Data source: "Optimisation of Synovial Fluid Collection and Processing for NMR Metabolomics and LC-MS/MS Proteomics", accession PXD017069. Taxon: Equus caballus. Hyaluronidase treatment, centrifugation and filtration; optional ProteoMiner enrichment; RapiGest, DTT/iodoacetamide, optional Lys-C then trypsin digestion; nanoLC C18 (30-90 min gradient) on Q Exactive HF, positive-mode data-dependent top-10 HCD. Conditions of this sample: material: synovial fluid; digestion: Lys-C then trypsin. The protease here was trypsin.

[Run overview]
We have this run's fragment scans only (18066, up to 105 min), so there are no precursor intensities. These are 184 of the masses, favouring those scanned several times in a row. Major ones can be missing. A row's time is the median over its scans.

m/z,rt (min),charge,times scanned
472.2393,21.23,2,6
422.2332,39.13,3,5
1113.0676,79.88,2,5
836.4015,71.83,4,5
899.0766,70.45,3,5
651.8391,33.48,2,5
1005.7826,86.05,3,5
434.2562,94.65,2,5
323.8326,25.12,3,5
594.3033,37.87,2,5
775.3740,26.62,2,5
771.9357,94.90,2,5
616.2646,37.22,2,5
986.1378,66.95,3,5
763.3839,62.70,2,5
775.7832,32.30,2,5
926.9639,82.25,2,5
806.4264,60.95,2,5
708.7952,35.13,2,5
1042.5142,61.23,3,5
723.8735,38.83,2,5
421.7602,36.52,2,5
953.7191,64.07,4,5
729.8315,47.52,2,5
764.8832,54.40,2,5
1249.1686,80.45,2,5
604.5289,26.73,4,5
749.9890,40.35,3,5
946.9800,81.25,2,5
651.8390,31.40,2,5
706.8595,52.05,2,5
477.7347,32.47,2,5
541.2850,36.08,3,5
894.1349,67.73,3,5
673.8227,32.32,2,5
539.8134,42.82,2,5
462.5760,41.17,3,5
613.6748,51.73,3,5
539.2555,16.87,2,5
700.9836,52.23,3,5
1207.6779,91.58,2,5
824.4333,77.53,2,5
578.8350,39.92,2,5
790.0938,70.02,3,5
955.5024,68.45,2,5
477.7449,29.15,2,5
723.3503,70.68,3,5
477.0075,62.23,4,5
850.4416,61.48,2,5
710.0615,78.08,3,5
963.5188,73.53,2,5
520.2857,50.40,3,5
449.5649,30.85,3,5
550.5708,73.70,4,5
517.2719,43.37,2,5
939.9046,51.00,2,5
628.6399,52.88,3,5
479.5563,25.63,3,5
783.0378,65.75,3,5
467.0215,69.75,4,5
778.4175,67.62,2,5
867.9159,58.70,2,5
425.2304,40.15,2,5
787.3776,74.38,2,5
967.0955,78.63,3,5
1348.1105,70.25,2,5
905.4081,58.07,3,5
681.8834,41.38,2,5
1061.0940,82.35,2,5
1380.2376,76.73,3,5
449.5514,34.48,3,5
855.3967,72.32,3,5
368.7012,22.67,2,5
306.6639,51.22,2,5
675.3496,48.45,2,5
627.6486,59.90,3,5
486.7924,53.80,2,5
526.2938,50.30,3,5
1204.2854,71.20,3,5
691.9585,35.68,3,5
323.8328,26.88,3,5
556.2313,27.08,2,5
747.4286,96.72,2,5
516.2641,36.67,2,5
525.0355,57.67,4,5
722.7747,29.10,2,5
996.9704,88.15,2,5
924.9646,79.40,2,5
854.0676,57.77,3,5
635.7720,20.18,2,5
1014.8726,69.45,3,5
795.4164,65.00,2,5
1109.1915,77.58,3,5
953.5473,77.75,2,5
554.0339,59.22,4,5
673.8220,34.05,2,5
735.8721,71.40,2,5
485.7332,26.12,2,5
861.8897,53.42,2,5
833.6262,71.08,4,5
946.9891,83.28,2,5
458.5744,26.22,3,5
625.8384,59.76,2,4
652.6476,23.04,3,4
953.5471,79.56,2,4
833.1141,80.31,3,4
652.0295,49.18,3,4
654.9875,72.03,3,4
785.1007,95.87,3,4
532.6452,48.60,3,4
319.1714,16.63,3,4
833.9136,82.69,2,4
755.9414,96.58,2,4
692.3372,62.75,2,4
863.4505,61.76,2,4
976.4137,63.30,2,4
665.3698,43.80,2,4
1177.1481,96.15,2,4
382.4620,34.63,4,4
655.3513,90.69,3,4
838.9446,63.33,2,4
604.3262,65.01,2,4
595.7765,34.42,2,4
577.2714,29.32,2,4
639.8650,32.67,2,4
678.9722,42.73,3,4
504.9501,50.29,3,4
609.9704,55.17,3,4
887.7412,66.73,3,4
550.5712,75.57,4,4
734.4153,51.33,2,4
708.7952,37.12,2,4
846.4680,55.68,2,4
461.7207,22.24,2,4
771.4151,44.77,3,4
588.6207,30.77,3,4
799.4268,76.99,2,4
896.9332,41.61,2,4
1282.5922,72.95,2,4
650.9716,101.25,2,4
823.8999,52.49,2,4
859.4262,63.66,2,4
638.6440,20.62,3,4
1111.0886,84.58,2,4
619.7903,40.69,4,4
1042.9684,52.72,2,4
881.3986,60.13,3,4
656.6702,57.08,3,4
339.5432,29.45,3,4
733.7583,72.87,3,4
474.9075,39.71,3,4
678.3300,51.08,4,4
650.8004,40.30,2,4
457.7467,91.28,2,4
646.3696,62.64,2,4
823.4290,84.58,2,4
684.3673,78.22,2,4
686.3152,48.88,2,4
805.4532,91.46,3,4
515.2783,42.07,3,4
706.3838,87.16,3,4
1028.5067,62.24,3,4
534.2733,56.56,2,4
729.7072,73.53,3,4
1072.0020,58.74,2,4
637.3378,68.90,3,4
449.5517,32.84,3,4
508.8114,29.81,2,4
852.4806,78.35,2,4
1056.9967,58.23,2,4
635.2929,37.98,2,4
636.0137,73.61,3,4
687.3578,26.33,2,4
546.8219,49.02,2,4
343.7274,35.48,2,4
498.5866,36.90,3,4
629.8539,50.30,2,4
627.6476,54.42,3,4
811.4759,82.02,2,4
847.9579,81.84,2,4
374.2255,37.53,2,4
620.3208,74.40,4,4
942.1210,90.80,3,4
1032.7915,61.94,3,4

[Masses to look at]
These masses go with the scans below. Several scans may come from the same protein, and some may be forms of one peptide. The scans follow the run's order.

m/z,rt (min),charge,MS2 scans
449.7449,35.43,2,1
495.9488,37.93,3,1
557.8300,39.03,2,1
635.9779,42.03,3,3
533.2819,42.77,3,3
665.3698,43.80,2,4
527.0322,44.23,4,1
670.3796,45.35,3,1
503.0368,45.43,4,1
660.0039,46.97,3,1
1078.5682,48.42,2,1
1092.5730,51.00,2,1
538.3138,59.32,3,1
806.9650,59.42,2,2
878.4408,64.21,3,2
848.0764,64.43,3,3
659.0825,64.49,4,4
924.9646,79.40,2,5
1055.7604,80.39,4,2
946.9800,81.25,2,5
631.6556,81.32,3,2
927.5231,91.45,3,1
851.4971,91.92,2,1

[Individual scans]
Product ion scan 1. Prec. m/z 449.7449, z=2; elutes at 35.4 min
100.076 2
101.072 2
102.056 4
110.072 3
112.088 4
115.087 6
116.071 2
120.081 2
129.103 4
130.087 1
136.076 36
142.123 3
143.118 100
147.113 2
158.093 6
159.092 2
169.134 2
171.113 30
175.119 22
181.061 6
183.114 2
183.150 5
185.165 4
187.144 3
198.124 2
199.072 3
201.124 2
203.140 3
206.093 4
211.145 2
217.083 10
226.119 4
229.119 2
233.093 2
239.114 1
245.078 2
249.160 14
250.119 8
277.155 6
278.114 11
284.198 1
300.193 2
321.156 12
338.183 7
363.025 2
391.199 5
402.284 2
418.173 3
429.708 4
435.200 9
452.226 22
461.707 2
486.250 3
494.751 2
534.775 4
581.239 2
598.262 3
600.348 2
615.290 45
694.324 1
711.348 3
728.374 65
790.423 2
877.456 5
Annotation:
112.088  imm R-NH3
136.076  imm Y
143.118  a2+
158.093  y1-NH3+
171.113  b2+
175.119  y1+
249.160  int(LY-CO)
250.119  int(YN-CO)
277.155  int(LY)
278.114  int(YN)
284.198  b3+
321.156  y2-NH3+
338.183  y2+
391.199  int(LYN)
435.200  y3-NH3+
452.226  y3+
598.262  y4-NH3+
615.290  y4+
711.348  y5-NH3+
728.374  y5+
Proposed sequence: AVLYNYR
Reliability: 0.99
Other candidates: none in contention
Source protein: Complement C3 (C3, A0A9L0RG95)

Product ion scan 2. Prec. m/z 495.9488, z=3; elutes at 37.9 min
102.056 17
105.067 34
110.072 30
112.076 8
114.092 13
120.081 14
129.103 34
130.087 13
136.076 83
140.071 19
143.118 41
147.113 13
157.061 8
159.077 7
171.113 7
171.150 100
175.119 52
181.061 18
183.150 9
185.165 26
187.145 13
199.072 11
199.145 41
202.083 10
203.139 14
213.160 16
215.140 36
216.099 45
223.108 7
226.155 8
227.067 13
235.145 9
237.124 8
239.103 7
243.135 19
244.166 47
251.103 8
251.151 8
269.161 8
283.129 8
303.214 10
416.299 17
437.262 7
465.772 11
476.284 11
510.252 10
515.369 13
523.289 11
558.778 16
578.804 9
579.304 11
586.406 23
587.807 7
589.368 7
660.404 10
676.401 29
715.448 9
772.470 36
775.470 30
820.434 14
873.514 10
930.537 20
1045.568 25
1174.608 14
Annotation:
102.056  imm E
171.150  a2+
175.119  y1+
199.145  b2+
216.099  int(GTG)
303.214  y2+
416.299  y3+
437.262  y8++
465.772  y9++
515.369  y4+
523.289  y10++
578.804  y11-H2O++
579.304  y11-H2O++ M+1
586.406  y5+
587.807  y11++
715.448  y6+
772.470  y7+
873.514  y8+
930.537  y9+
1045.568  y10+
1174.608  y11+
Proposed sequence: VVIEDGTGEAVLKR
Reliability: 0.99
Other candidates: none in contention
Source protein: Complement C3 (C3, A0A9L0RG95)

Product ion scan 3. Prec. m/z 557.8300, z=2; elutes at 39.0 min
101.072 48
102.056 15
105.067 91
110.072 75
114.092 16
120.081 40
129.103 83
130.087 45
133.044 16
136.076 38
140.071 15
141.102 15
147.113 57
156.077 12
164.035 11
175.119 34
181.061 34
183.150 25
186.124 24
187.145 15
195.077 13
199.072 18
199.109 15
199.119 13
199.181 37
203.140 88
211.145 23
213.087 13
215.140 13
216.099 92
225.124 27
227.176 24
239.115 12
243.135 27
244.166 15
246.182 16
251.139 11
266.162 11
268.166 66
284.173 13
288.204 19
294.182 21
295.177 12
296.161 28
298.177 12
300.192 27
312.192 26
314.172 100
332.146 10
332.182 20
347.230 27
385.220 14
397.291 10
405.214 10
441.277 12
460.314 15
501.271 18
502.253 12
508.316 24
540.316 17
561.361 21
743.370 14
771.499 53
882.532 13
Annotation:
101.072  imm Q
129.103  y1-H2O+
130.087  y1-NH3+
147.113  y1+
199.072  b2-NH3+
216.099  b2+
246.182  y2+
294.182  int(PLT-H2O)
312.192  int(PLT)
347.230  y3+
441.277  y8-H2O++
460.314  y4+
561.361  y5+
771.499  y7+
882.532  y8-NH3+
Proposed sequence: SQQPLTITVK
Reliability: 0.99
Other candidates: none in contention
Source protein: Complement C3 (C3, A0A9L0RG95)

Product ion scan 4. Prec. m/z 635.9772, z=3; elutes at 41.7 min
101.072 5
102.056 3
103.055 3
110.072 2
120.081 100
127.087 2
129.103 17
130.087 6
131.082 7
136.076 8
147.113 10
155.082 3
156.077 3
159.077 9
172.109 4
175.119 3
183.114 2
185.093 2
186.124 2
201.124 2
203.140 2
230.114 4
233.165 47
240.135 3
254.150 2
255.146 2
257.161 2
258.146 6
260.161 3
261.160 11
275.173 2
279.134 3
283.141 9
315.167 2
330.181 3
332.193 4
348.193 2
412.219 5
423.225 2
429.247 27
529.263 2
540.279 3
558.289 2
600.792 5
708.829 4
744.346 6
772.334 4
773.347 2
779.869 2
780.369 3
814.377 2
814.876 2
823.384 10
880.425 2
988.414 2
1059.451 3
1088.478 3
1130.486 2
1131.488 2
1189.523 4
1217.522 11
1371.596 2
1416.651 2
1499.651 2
Annotation:
101.072  imm Q
102.056  imm E
120.081  imm F
127.087  int(PG-CO)
129.103  y1-H2O+
130.087  y1-NH3+
131.082  int(SA-CO)
147.113  y1+
155.082  int(PG)
159.077  int(SA)
183.114  int(LS-H2O)
201.124  int(LS)
230.114  int(SAA)
233.165  a2+
257.161  y2-H2O+
258.146  y2-NH3+
261.160  b2+
275.173  y2+
283.141  int(PGQ)
315.167  y3-NH3+
330.181  b3-H2O+
332.193  y3+
348.193  b3+
412.219  y4-NH3+
429.247  y4+
540.279  y5-H2O+
558.289  y5+
600.792  y10++
708.829  y12++
744.346  y13++
779.869  y14++
780.369  y14++ M+1
814.377  y15-H2O++
814.876  y15-NH3++
823.384  y15++
1416.651  y12+
Proposed sequence: FLSAATDGNRWEEPGQK
Reliability: 0.99
Other candidates: none in contention
Source protein: a variant or close relative of Complement C3 (C3, A0A9L0RG95)

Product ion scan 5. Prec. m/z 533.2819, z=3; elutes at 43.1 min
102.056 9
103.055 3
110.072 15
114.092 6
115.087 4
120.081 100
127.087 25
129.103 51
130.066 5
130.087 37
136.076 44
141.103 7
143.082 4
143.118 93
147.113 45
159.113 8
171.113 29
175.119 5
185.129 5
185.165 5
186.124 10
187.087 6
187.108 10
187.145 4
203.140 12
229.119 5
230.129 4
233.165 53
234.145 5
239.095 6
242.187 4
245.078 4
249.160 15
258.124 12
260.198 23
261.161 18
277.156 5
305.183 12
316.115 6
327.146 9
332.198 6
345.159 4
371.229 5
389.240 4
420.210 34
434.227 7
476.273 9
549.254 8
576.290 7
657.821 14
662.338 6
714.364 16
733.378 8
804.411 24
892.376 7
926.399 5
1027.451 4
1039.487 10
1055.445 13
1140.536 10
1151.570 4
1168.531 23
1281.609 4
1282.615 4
Annotation:
102.056  imm E
129.103  y1-H2O+
130.087  y1-NH3+
136.076  imm Y
143.118  a2+
147.113  y1+
171.113  b2+
242.187  y2-H2O+
260.198  y2+
371.229  y3-H2O+
389.240  y3+
576.290  y9++
657.821  y10++
714.364  y11++
1151.570  y9+
Proposed sequence: AVLYNYREAEELK
Reliability: 0.99
Other candidates: none in contention
Source protein: Complement C3 (C3, A0A9L0RG95)

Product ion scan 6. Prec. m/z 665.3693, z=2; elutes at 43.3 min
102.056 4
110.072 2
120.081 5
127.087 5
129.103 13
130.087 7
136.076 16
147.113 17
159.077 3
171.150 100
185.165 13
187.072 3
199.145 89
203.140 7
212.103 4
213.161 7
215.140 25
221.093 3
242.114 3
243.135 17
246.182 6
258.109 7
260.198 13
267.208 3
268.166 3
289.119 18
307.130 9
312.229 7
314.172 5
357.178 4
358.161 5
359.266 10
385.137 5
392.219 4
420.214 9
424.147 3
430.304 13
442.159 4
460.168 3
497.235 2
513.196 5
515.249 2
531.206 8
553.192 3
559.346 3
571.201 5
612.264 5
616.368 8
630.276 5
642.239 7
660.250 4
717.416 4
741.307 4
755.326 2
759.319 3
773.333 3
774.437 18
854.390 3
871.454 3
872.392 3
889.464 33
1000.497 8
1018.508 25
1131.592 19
Against scan 2, the neutral mass is about 156.10 Da lighter. Recurring here: that scan's b2+. Shifted by that mass: that scan's y2+ to 147.113 (y1+ here), y3+ to 260.198 (y2+ here), y4+ to 359.266 (y3+ here), y5+ to 430.304 (y4+ here), y6+ to 559.346 (y5+ here).
Annotation:
102.056  imm E
129.103  y1-H2O+
130.087  y1-NH3+
147.113  y1+
159.077  int(GT)
171.150  a2+
185.165  int(VI-CO)
187.072  int(GE)
199.145  b2+
213.161  int(VI)
215.140  int(IE-CO)
243.135  int(IE)
258.109  int(GEA)
260.198  y2+
312.229  b3+
357.178  int(GEAV)
358.161  int(IED)
359.266  y3+
430.304  y4+
559.346  y5+
616.368  y6+
717.416  y7+
774.437  y8+
871.454  y9-H2O+
889.464  y9+
1000.497  y10-H2O+
1018.508  y10+
1131.592  y11+
Proposed sequence: VVIEDGTGEAVLK
Reliability: 0.99
Other candidates: none in contention
Source protein: Complement C3 (C3, A0A9L0RG95)

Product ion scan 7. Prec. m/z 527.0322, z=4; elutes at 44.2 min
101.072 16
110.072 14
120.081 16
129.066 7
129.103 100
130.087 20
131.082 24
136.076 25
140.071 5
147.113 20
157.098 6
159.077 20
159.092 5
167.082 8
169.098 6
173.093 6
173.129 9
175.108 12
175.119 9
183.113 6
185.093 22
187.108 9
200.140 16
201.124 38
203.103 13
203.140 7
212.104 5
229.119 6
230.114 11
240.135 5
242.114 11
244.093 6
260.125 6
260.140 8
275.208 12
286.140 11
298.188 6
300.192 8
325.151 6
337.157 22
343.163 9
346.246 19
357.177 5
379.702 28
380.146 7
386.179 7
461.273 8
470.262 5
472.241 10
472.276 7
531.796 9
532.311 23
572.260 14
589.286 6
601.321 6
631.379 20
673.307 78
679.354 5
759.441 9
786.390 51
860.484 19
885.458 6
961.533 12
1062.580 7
Annotation:
101.072  imm Q
129.103  y1-H2O+
130.087  y1-NH3+
147.113  y1+
159.092  imm W
242.114  int(SAT-H2O)
260.125  int(SAT)
260.140  a2+
275.208  y2+
286.140  int(VAD)
300.192  int(LVS)
337.157  b5++
343.163  int(NDL)
346.246  y3+
357.177  int(VADA)
386.179  int(RND)
461.273  y4+
531.796  y10++
532.311  y5+
572.260  int(WRND)
631.379  y6+
673.307  b5+
759.441  y7+
786.390  b6+
860.484  y8+
885.458  b7+
961.533  y9+
1062.580  y10+
Proposed sequence: TWRNDLVSATTTQVADAKK
Reliability: 0.99
Other candidates: none in contention
Source protein: Inter-alpha-trypsin inhibitor heavy chain 2 (ITIH2, F7DAF6)

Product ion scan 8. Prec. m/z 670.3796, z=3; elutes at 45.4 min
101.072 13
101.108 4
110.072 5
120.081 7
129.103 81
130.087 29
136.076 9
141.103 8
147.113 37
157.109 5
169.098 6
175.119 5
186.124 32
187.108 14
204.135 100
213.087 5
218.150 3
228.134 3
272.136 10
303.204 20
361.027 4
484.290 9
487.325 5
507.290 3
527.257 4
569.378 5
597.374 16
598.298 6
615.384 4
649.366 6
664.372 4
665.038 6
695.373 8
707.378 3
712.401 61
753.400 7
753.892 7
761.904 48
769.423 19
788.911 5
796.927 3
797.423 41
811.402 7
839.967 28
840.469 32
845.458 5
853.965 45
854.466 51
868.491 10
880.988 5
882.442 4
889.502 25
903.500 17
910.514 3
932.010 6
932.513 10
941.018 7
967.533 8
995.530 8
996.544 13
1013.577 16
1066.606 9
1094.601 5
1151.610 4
Annotation:
101.072  imm Q
101.108  imm K
129.103  y1-H2O+
130.087  y1-NH3+
147.113  y1+
186.124  y2-H2O+
187.108  y2-NH3+
204.135  y2+
228.134  int(VQ)
272.136  b2+
303.204  y3+
484.290  b4+
487.325  y5+
507.290  y10++
527.257  int(PSRAD)
569.378  a5+
597.374  b5+
598.298  int(PSRADA)
649.366  y13++
664.372  parent-H2O+++
695.373  b6-NH3+
712.401  b6+
761.904  b14++
769.423  b7+
788.911  b15-NH3++
797.423  b15++
845.458  b16-NH3++
853.965  b16++
854.466  b16++ M+1
868.491  b8+
903.500  b17++
932.010  b18++
932.513  b18++ M+1
996.544  b9+
1013.577  y10+
Proposed sequence: RDVLLN[Deamidated]GVQPSRADALVGK
Reliability: 0.99
Other candidates: none in contention
Source protein: Complement C3 (C3, A0A9L0RG95)

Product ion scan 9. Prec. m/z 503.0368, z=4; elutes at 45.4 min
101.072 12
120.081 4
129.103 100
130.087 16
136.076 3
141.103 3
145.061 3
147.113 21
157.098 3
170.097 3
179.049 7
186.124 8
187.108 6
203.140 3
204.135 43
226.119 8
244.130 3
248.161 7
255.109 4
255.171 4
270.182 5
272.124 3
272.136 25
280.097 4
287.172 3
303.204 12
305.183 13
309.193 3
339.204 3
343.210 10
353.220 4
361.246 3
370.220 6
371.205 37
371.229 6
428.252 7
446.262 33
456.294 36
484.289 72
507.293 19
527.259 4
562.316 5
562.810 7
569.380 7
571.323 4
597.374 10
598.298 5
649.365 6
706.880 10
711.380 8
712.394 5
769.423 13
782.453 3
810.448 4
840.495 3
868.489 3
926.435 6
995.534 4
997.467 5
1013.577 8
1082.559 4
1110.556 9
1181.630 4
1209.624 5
Same neutral mass as scan 8, at another charge and at about the same time. Recurring here: that scan's b7+, b8+, y1+, y2+, y3+, y10+, y10++ and y13++.
Annotation:
101.072  imm Q
129.103  y1-H2O+
130.087  y1-NH3+
147.113  y1+
157.098  int(GV)
186.124  y2-H2O+
187.108  y2-NH3+
204.135  y2+
226.119  int(QP)
255.109  b2-NH3+
270.182  int(LVG)
272.124  int(N[Deamidated]GV)
272.136  b2+
303.204  y3+
343.210  a3+
371.205  b3+
456.294  a4+
484.289  b4+
507.293  y10++
527.259  int(PSRAD)
562.316  y11-H2O++
562.810  y11-NH3++
569.380  a5+
571.323  y11++
597.374  b5+
598.298  int(PSRADA)
649.365  y13++
706.880  y14++
769.423  b7+
840.495  a8+
868.489  b8+
1013.577  y10+
Proposed sequence: RDVLLN[Deamidated]GVQPSRADALVGK
Reliability: 0.99
Other candidates: none in contention
Source protein: Complement C3 (C3, A0A9L0RG95)

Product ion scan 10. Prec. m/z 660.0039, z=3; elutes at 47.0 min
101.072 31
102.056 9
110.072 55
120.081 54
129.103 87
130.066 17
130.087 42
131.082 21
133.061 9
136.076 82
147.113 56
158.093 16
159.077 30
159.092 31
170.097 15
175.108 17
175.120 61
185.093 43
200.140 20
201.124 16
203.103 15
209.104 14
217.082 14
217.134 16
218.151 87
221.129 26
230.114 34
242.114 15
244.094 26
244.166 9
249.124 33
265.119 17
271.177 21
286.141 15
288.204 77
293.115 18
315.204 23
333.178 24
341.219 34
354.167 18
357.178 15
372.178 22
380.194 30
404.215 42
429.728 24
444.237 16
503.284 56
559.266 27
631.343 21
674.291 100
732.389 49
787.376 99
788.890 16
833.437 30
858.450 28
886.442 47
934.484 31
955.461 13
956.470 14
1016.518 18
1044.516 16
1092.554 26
Annotation:
101.072  imm Q
129.103  y1-H2O+
130.087  y1-NH3+
131.082  int(SA-CO)
147.113  y1+
159.077  int(SA)
159.092  imm W
175.108  int(TT-CO)
185.093  int(TT-H2O)
200.140  y2-H2O+
201.124  y2-NH3+
203.103  int(TT)
218.151  y2+
230.114  int(TQ)
286.141  int(VAD)
333.178  y3+
357.178  int(VADA)
404.215  y4+
444.237  b3+
503.284  y5+
559.266  b4+
631.343  y6+
674.291  b5+
732.389  y7+
787.376  b6+
833.437  y8+
858.450  a7+
886.442  b7+
934.484  y9+
955.461  b8-H2O+
956.470  b8-H2O+ M+1
1016.518  a9+
1044.516  b9+
1092.554  y11+
Proposed sequence: TWRN[Deamidated]DLVSATTTQVADAK
Reliability: 0.98
Other candidates: none in contention
Source protein: Inter-alpha-trypsin inhibitor heavy chain 2 (ITIH2, F7DAF6)

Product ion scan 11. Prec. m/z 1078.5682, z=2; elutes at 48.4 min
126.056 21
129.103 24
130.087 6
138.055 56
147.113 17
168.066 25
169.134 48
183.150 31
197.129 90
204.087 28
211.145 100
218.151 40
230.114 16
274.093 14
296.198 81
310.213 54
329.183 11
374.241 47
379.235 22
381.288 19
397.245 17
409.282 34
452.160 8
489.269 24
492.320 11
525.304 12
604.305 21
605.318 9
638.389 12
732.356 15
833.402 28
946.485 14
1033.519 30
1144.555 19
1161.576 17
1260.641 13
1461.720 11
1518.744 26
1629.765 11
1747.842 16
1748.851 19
Annotation:
129.103  y1-H2O+
130.087  y1-NH3+
147.113  y1+
169.134  int(PV-CO)
183.150  a2+
197.129  int(PV)
211.145  b2+
218.151  y2+
230.114  int(TQ)
296.198  int(PVV)
310.213  b3+
329.183  int(VTQ)
374.241  y4+
381.288  a4+
397.245  int(PVVT)
409.282  b4+
489.269  y5+
492.320  b5-H2O+
525.304  int(PVVTQ)
638.389  b6+
732.356  y7+
833.402  y8+
946.485  y9+
1033.519  y10+
1144.555  y11-NH3+
1161.576  y11+
1260.641  y12+
1461.720  y14+
1518.744  y15+
1629.765  y16-NH3+
1747.842  y17+
1748.851  y17+ M+1
Proposed sequence: IPVVTQGSNVQSLTQDDGVAK
Reliability: 0.99
Other candidates: none in contention
Source protein: Complement C3 (C3, A0A9L0RG95)

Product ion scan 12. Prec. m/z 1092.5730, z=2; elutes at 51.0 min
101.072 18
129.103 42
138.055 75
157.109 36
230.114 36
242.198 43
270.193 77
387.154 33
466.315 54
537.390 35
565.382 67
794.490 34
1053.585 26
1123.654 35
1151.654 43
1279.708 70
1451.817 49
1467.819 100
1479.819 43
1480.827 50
Annotation:
101.072  imm Q
230.114  int(TQ)
242.198  a2+
270.193  b2+
387.154  int(DDGV)
466.315  b4+
537.390  a5+
565.382  b5+
794.490  b7+
1123.654  a11+
1151.654  b11+
1279.708  b12+
1479.819  b14+
1480.827  b14+ M+1
Proposed sequence: RIPVVTQGSNVQSLTQDDGVA
Reliability: 0.90
Other candidates: none in contention
Source protein: Complement C3 (C3, A0A9L0RG95)

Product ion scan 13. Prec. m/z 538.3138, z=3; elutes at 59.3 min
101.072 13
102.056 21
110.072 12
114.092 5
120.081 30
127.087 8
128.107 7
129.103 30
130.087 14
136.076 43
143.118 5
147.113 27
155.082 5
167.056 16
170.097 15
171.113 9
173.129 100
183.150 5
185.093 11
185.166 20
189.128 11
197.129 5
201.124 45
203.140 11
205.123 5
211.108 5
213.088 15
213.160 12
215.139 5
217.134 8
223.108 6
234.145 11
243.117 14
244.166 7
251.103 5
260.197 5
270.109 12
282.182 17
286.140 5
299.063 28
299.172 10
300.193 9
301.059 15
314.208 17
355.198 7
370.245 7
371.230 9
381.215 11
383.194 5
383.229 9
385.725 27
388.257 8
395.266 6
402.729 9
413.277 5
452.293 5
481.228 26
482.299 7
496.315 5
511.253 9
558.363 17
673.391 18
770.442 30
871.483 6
Annotation:
101.072  imm Q
102.056  imm E
129.103  y1-H2O+
130.087  y1-NH3+
147.113  y1+
173.129  a2+
201.124  b2+
260.197  y2+
270.109  int(PDG)
282.182  int(IVS-H2O)
286.140  int(DGI)
299.172  int(GIQ)
300.193  int(IVS)
314.208  b3+
370.245  y3-H2O+
371.230  y3-NH3+
383.194  int(PDGI)
385.725  y7++
388.257  y3+
395.266  b4-H2O+
413.277  b4+
482.299  b5-H2O+
511.253  int(PDGIQ)
558.363  y5+
673.391  y6+
770.442  y7+
871.483  y8+
Proposed sequence: TVIVSIETPDGIQIK
Reliability: 0.99
Other candidates: none in contention
Source protein: Complement C3 (C3, A0A9L0RG95)

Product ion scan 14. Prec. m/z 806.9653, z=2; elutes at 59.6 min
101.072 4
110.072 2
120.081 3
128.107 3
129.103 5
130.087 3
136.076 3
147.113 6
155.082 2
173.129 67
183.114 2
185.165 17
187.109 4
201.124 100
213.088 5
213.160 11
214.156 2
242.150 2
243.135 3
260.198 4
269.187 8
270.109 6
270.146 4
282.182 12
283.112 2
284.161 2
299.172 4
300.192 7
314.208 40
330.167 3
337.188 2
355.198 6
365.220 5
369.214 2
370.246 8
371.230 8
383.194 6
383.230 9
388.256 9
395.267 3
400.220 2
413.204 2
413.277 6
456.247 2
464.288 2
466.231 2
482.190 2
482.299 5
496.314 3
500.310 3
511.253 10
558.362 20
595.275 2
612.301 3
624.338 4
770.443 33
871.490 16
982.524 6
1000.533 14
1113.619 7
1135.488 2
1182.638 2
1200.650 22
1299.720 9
The same neutral mass as scan 13, in a different charge state and at about the same time. Shared peaks include that scan's b3+, b4+, y1+, y2+, y3+, y5+, y7+ and y8+.
Annotation:
101.072  imm Q
129.103  y1-H2O+
130.087  y1-NH3+
147.113  y1+
173.129  a2+
183.114  b2-H2O+
185.165  int(VI-CO)
187.109  int(VS)
201.124  b2+
213.088  int(PD)
213.160  int(VI)
214.156  int(IQ-CO)
242.150  int(IQ)
243.135  int(IE)
260.198  y2+
270.109  int(PDG)
282.182  int(IVS-H2O)
299.172  int(GIQ)
300.192  int(IVS)
314.208  b3+
330.167  int(SIE)
370.246  y3-H2O+
371.230  y3-NH3+
383.194  int(PDGI)
388.256  y3+
395.267  b4-H2O+
413.277  b4+
482.299  b5-H2O+
500.310  b5+
511.253  int(PDGIQ)
558.362  y5+
624.338  int(PDGIQI)
770.443  y7+
871.490  y8+
982.524  y9-H2O+
1000.533  y9+
1113.619  y10+
1182.638  y11-H2O+
1200.650  y11+
1299.720  y12+
Proposed sequence: TVIVSIETPDGIQIK
Reliability: 0.99
Other candidates: none in contention
Source protein: Complement C3 (C3, A0A9L0RG95)

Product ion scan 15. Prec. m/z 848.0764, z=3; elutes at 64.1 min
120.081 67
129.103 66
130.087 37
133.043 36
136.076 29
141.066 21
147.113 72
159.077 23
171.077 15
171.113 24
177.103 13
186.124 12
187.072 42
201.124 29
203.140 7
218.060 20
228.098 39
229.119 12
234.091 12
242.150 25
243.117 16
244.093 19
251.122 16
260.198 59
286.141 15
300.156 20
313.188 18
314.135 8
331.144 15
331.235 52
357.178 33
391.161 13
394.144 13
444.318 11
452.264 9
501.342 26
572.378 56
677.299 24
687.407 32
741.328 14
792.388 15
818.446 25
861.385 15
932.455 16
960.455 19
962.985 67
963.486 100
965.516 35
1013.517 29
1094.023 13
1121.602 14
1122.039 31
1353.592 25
Annotation:
120.081  imm F
129.103  y1-H2O+
130.087  y1-NH3+
133.043  imm C(cam)
136.076  imm Y
147.113  y1+
159.077  a2+
171.113  int(IG)
187.072  b2+
201.124  int(DI-CO)
218.060  int(GC[Carbamidomethyl])
229.119  int(DI)
242.150  int(AGL)
244.093  int(DAG)
260.198  y2+
286.141  int(DIG)
300.156  b3+
313.188  int(AGLA)
331.144  int(IGC[Carbamidomethyl])
331.235  y3+
357.178  b4+
394.144  int(FMD)
444.318  y4+
501.342  y5+
572.378  y6+
687.407  y7+
818.446  y8+
962.985  y19++
963.486  y19++ M+1
965.516  y9+
1013.517  y20++
1121.602  y11+
1122.039  y22++
Proposed sequence: ADIGC[Carbamidomethyl]TPGSGRDYAGVFMDAGLALK
Reliability: 0.99
Other candidates: none in contention
Source protein: Complement C3 (C3, A0A9L0RG95)

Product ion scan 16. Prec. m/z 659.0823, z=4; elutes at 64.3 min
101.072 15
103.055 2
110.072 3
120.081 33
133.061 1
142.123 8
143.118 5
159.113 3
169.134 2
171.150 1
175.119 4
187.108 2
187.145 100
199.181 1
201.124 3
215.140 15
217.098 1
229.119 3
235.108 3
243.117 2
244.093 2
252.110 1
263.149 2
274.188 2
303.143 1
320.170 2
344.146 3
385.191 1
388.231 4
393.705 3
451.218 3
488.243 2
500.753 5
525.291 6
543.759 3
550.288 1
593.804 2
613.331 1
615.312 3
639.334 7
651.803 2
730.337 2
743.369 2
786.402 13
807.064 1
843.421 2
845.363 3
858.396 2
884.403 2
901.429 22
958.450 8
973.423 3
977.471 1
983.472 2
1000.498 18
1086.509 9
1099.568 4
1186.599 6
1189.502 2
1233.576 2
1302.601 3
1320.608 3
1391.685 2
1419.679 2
Annotation:
101.072  imm Q
110.072  imm H
120.081  imm F
159.113  int(SV-CO)
175.119  y1+
187.108  int(SV)
187.145  a2+
201.124  int(LD-CO)
215.140  b2+
217.098  int(FS-H2O)
229.119  int(LD)
235.108  int(FS)
244.093  int(DQ)
252.110  int(NH)
263.149  y4++
274.188  y2+
320.170  y5++
344.146  int(LDD)
385.191  y6-NH3++
388.231  y3+
393.705  y6++
451.218  y7++
500.753  y8++
525.291  y4+
550.288  y9++
593.804  y10++
639.334  y5+
786.402  y6+
807.064  y20+++
884.403  y7-NH3+
901.429  y7+
983.472  y8-NH3+
1000.498  y8+
1099.568  y9+
1186.599  y10+
Proposed sequence: TILDDLRTEDQFSVVDFNHNVR
Reliability: 0.99
Other candidates: none in contention
Source protein: Inter-alpha-trypsin inhibitor heavy chain 2 (ITIH2, F7DAF6)

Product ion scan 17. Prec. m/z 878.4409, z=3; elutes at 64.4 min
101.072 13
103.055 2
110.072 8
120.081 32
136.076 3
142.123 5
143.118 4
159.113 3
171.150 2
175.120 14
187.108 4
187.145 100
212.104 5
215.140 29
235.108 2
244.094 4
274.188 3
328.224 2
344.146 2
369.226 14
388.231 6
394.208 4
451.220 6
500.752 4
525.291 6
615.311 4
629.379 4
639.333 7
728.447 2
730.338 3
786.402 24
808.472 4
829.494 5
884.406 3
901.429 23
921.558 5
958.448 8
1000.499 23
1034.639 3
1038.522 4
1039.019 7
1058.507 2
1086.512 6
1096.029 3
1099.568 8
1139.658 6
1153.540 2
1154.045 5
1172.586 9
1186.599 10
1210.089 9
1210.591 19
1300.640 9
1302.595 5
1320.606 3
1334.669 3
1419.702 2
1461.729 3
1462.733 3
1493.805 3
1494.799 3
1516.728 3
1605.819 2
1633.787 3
The same neutral mass as scan 16, in a different charge state and at about the same time. Shared peaks include that scan's y5+, y6+, y7+, y7++, y8+, y8++, y9+ and y10+.
Annotation:
101.072  imm Q
110.072  imm H
120.081  imm F
159.113  int(SV-CO)
175.120  y1+
187.108  int(SV)
187.145  a2+
215.140  b2+
235.108  int(FS)
244.094  int(DQ)
274.188  y2+
328.224  b3+
344.146  int(LDD)
388.231  y3+
451.220  y7++
500.752  y8++
525.291  y4+
639.333  y5+
786.402  y6+
884.406  y7-NH3+
901.429  y7+
1000.499  y8+
1038.522  y17++
1039.019  y17++ M+1
1096.029  y18++
1099.568  y9+
1153.540  y19++
1154.045  y19++ M+1
1172.586  b10+
1186.599  y10+
1210.089  y20++
1210.591  y20++ M+1
1300.640  b11+
1461.729  y12+
1462.733  y12+ M+1
1516.728  b13-H2O+
Proposed sequence: TILDDLRTEDQFSVVDFNHNVR
Reliability: 0.99
Other candidates: none in contention
Source protein: Inter-alpha-trypsin inhibitor heavy chain 2 (ITIH2, F7DAF6)

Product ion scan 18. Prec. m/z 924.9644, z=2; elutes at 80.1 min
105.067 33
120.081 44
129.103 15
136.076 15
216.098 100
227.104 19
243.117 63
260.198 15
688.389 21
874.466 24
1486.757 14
Annotation:
120.081  imm F
129.103  y1-H2O+
216.098  b2+
227.104  int(PE)
260.198  y2+
688.389  y6+
874.466  y7+
1486.757  y12+
Proposed sequence: SQFPESWLWGIEELK
Reliability: 0.90
Other candidates: none in contention
Source protein: a variant or close relative of Complement C3 (C3, A0A9L0RG95)

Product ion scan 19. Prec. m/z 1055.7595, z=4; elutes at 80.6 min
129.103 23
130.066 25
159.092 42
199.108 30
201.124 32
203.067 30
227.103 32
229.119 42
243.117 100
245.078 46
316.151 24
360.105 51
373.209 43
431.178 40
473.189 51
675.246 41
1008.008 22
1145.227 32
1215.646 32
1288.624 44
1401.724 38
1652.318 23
Annotation:
129.103  y1-H2O+
130.066  y2-NH3++
159.092  imm W
199.108  int(PE-CO)
201.124  int(DL-CO)
203.067  b2+
227.103  int(PE)
229.119  int(DL)
243.117  y4-NH3++
245.078  int(DE)
316.151  b3+
360.105  int(DED)
373.209  y3+
431.178  b4+
473.189  int(DLDE)
675.246  b6+
1215.646  y10+
1401.724  y11+
Proposed sequence: SDLDEDIMPEEDIVSRSQFPESWLWTIEELKEPEK
Reliability: 0.60
Other candidates: none in contention
Source protein: Complement C3 (C3, A0A9L0RG95), if the peptide is right

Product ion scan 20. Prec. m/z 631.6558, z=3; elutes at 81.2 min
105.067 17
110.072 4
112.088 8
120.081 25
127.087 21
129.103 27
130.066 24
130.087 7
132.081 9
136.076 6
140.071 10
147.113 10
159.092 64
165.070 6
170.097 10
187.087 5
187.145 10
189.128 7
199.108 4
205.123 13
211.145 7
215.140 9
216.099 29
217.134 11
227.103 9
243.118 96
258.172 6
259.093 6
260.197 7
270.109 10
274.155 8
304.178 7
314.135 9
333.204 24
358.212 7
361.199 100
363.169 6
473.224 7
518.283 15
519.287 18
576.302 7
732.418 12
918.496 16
Annotation:
120.081  imm F
129.103  y1-H2O+
130.087  y1-NH3+
147.113  y1+
159.092  imm W
216.099  b2+
260.197  y2+
314.135  int(PES)
363.169  b3+
473.224  int(TIEE)
518.283  y4+
732.418  y6+
918.496  y7+
Proposed sequence: SQFPESWLWTIEELK
Reliability: 0.99
Other candidates: none in contention
Source protein: Complement C3 (C3, A0A9L0RG95)

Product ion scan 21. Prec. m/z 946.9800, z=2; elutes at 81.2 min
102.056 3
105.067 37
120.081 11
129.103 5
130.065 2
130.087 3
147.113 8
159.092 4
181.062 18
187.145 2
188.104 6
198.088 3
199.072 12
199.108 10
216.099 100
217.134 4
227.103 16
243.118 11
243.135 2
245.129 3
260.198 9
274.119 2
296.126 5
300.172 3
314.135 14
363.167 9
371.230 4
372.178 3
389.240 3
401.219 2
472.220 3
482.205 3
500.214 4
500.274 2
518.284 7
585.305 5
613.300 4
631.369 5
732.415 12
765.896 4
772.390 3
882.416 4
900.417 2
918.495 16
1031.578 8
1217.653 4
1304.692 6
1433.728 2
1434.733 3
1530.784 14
Same neutral mass as scan 20, at another charge and at about the same time. Shared peaks include scan 20's b2+, b3+, y1+, y2+, y4+, y6+ and y7+.
Annotation:
102.056  imm E
120.081  imm F
129.103  y1-H2O+
130.087  y1-NH3+
147.113  y1+
159.092  imm W
188.104  a2+
198.088  b2-H2O+
199.072  b2-NH3+
199.108  int(PE-CO)
216.099  b2+
217.134  int(FP-CO)
227.103  int(PE)
243.135  int(IE)
245.129  int(FP)
260.198  y2+
274.119  int(SW)
296.126  int(PES-H2O)
300.172  int(WL)
314.135  int(PES)
363.167  b3+
371.230  y3-H2O+
372.178  int(IEE)
389.240  y3+
401.219  int(LWT)
500.214  int(PESW)
500.274  y4-H2O+
518.284  y4+
613.300  int(PESWL)
631.369  y5+
732.415  y6+
765.896  y12++
918.495  y7+
1031.578  y8+
1217.653  y9+
1304.692  y10+
1433.728  y11+
1434.733  y11+ M+1
1530.784  y12+
Proposed sequence: SQFPESWLWTIEELK
Reliability: 0.99
Other candidates: none in contention
Source protein: Complement C3 (C3, A0A9L0RG95)

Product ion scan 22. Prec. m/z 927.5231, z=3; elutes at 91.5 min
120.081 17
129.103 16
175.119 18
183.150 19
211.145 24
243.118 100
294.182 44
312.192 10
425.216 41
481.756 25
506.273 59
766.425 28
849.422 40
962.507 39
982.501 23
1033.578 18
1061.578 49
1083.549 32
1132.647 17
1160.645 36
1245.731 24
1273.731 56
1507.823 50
Annotation:
120.081  imm F
175.119  y1+
183.150  int(LP-CO)
211.145  int(LP)
294.182  int(PLT-H2O)
312.192  int(PLT)
425.216  b8++
481.756  b9++
506.273  y4+
766.425  y6+
849.422  b8+
962.507  b9+
982.501  y8+
1033.578  a10+
1061.578  b10+
1083.549  y9+
1132.647  a11+
1160.645  b11+
1245.731  a12+
1273.731  b12+
1507.823  y13+
Proposed sequence: [Gln->pyro-Glu]-QVREPGQALVVLPLTITTDFIPSFR
Reliability: 0.90
Other candidates: none in contention
Source protein: Complement C3 (C3, A0A9L0RG95)

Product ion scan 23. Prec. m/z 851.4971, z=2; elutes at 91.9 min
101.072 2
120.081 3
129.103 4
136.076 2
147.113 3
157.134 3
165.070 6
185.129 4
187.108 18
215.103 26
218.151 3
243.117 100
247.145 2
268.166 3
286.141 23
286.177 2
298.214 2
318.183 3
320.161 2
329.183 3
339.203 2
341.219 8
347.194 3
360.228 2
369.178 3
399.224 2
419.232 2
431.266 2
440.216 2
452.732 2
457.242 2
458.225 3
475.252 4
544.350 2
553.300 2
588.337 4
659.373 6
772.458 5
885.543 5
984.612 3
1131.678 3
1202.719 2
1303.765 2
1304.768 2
Annotation:
101.072  imm Q
120.081  imm F
129.103  y1-H2O+
147.113  y1+
157.134  int(AL-CO)
185.129  int(AL)
187.108  a2+
215.103  b2+
218.151  y2+
247.145  int(FV)
268.166  int(ALT-H2O)
286.141  b3+
286.177  int(ALT)
298.214  int(LIA)
318.183  int(AFV)
320.161  int(TAF)
329.183  y3-H2O+
347.194  y3+
360.228  int(FVL)
399.224  b4+
419.232  int(TAFV)
431.266  int(AFVL)
457.242  y4-H2O+
458.225  y4-NH3+
475.252  y4+
553.300  b6-H2O+
588.337  y5+
659.373  y6+
772.458  y7+
885.543  y8+
984.612  y9+
1131.678  y10+
1202.719  y11+
1303.765  y12+
1304.768  y12+ M+1
Proposed sequence: DVALTAFVLIALQEAK
Reliability: 0.99
Other candidates: none in contention
Source protein: a variant or close relative of Complement C3 (C3, A0A9L0RG95)

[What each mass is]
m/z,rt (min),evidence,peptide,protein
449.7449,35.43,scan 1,AVLYNYR,Complement C3 (A0A9L0RG95)
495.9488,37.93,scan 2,VVIEDGTGEAVLKR,Complement C3 (A0A9L0RG95)
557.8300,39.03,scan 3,SQQPLTITVK,Complement C3 (A0A9L0RG95)
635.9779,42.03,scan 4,FLSAATDGNRWEEPGQK,a variant or close relative of Complement C3 (A0A9L0RG95)
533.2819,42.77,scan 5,AVLYNYREAEELK,Complement C3 (A0A9L0RG95)
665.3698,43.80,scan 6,VVIEDGTGEAVLK,Complement C3 (A0A9L0RG95)
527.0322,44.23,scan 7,TWRNDLVSATTTQVADAKK,ITIH2
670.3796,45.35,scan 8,RDVLLN[Deamidated]GVQPSRADALVGK,Complement C3 (A0A9L0RG95)
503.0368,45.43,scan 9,RDVLLN[Deamidated]GVQPSRADALVGK,Complement C3 (A0A9L0RG95)
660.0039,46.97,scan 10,TWRN[Deamidated]DLVSATTTQVADAK,ITIH2
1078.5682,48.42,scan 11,IPVVTQGSNVQSLTQDDGVAK,Complement C3 (A0A9L0RG95)
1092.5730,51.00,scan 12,RIPVVTQGSNVQSLTQDDGVA,Complement C3 (A0A9L0RG95)
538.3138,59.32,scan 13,TVIVSIETPDGIQIK,Complement C3 (A0A9L0RG95)
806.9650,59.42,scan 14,TVIVSIETPDGIQIK,Complement C3 (A0A9L0RG95)
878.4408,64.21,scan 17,TILDDLRTEDQFSVVDFNHNVR,ITIH2
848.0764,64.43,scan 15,ADIGC[Carbamidomethyl]TPGSGRDYAGVFMDAGLALK,Complement C3 (A0A9L0RG95)
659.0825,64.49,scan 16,TILDDLRTEDQFSVVDFNHNVR,ITIH2
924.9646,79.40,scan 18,SQFPESWLWGIEELK,a variant or close relative of Complement C3 (A0A9L0RG95)
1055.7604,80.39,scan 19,SDLDEDIMPEEDIVSRSQFPESWLWTIEELKEPEK (uncertain),"Complement C3 (A0A9L0RG95), if the peptide is right"
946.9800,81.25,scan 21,SQFPESWLWTIEELK,Complement C3 (A0A9L0RG95)
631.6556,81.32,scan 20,SQFPESWLWTIEELK,Complement C3 (A0A9L0RG95)
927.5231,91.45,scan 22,[Gln->pyro-Glu]-QVREPGQALVVLPLTITTDFIPSFR,Complement C3 (A0A9L0RG95)
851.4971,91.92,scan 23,DVALTAFVLIALQEAK,a variant or close relative of Complement C3 (A0A9L0RG95)

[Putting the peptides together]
- Scans 1, 2, 3, 4, 5, 6, 8, 9, 11, 12, 13, 14, 15, 18, 20, 21, 22 and 23: 15 peptides of Complement C3 (C3, A0A9L0RG95) or of its close relatives. Scan 19 may belong here too.
- Scans 7, 10, 16 and 17: 3 peptides of Inter-alpha-trypsin inhibitor heavy chain 2 (ITIH2, F7DAF6). These scans cover residues 335-375 of its 946 residues.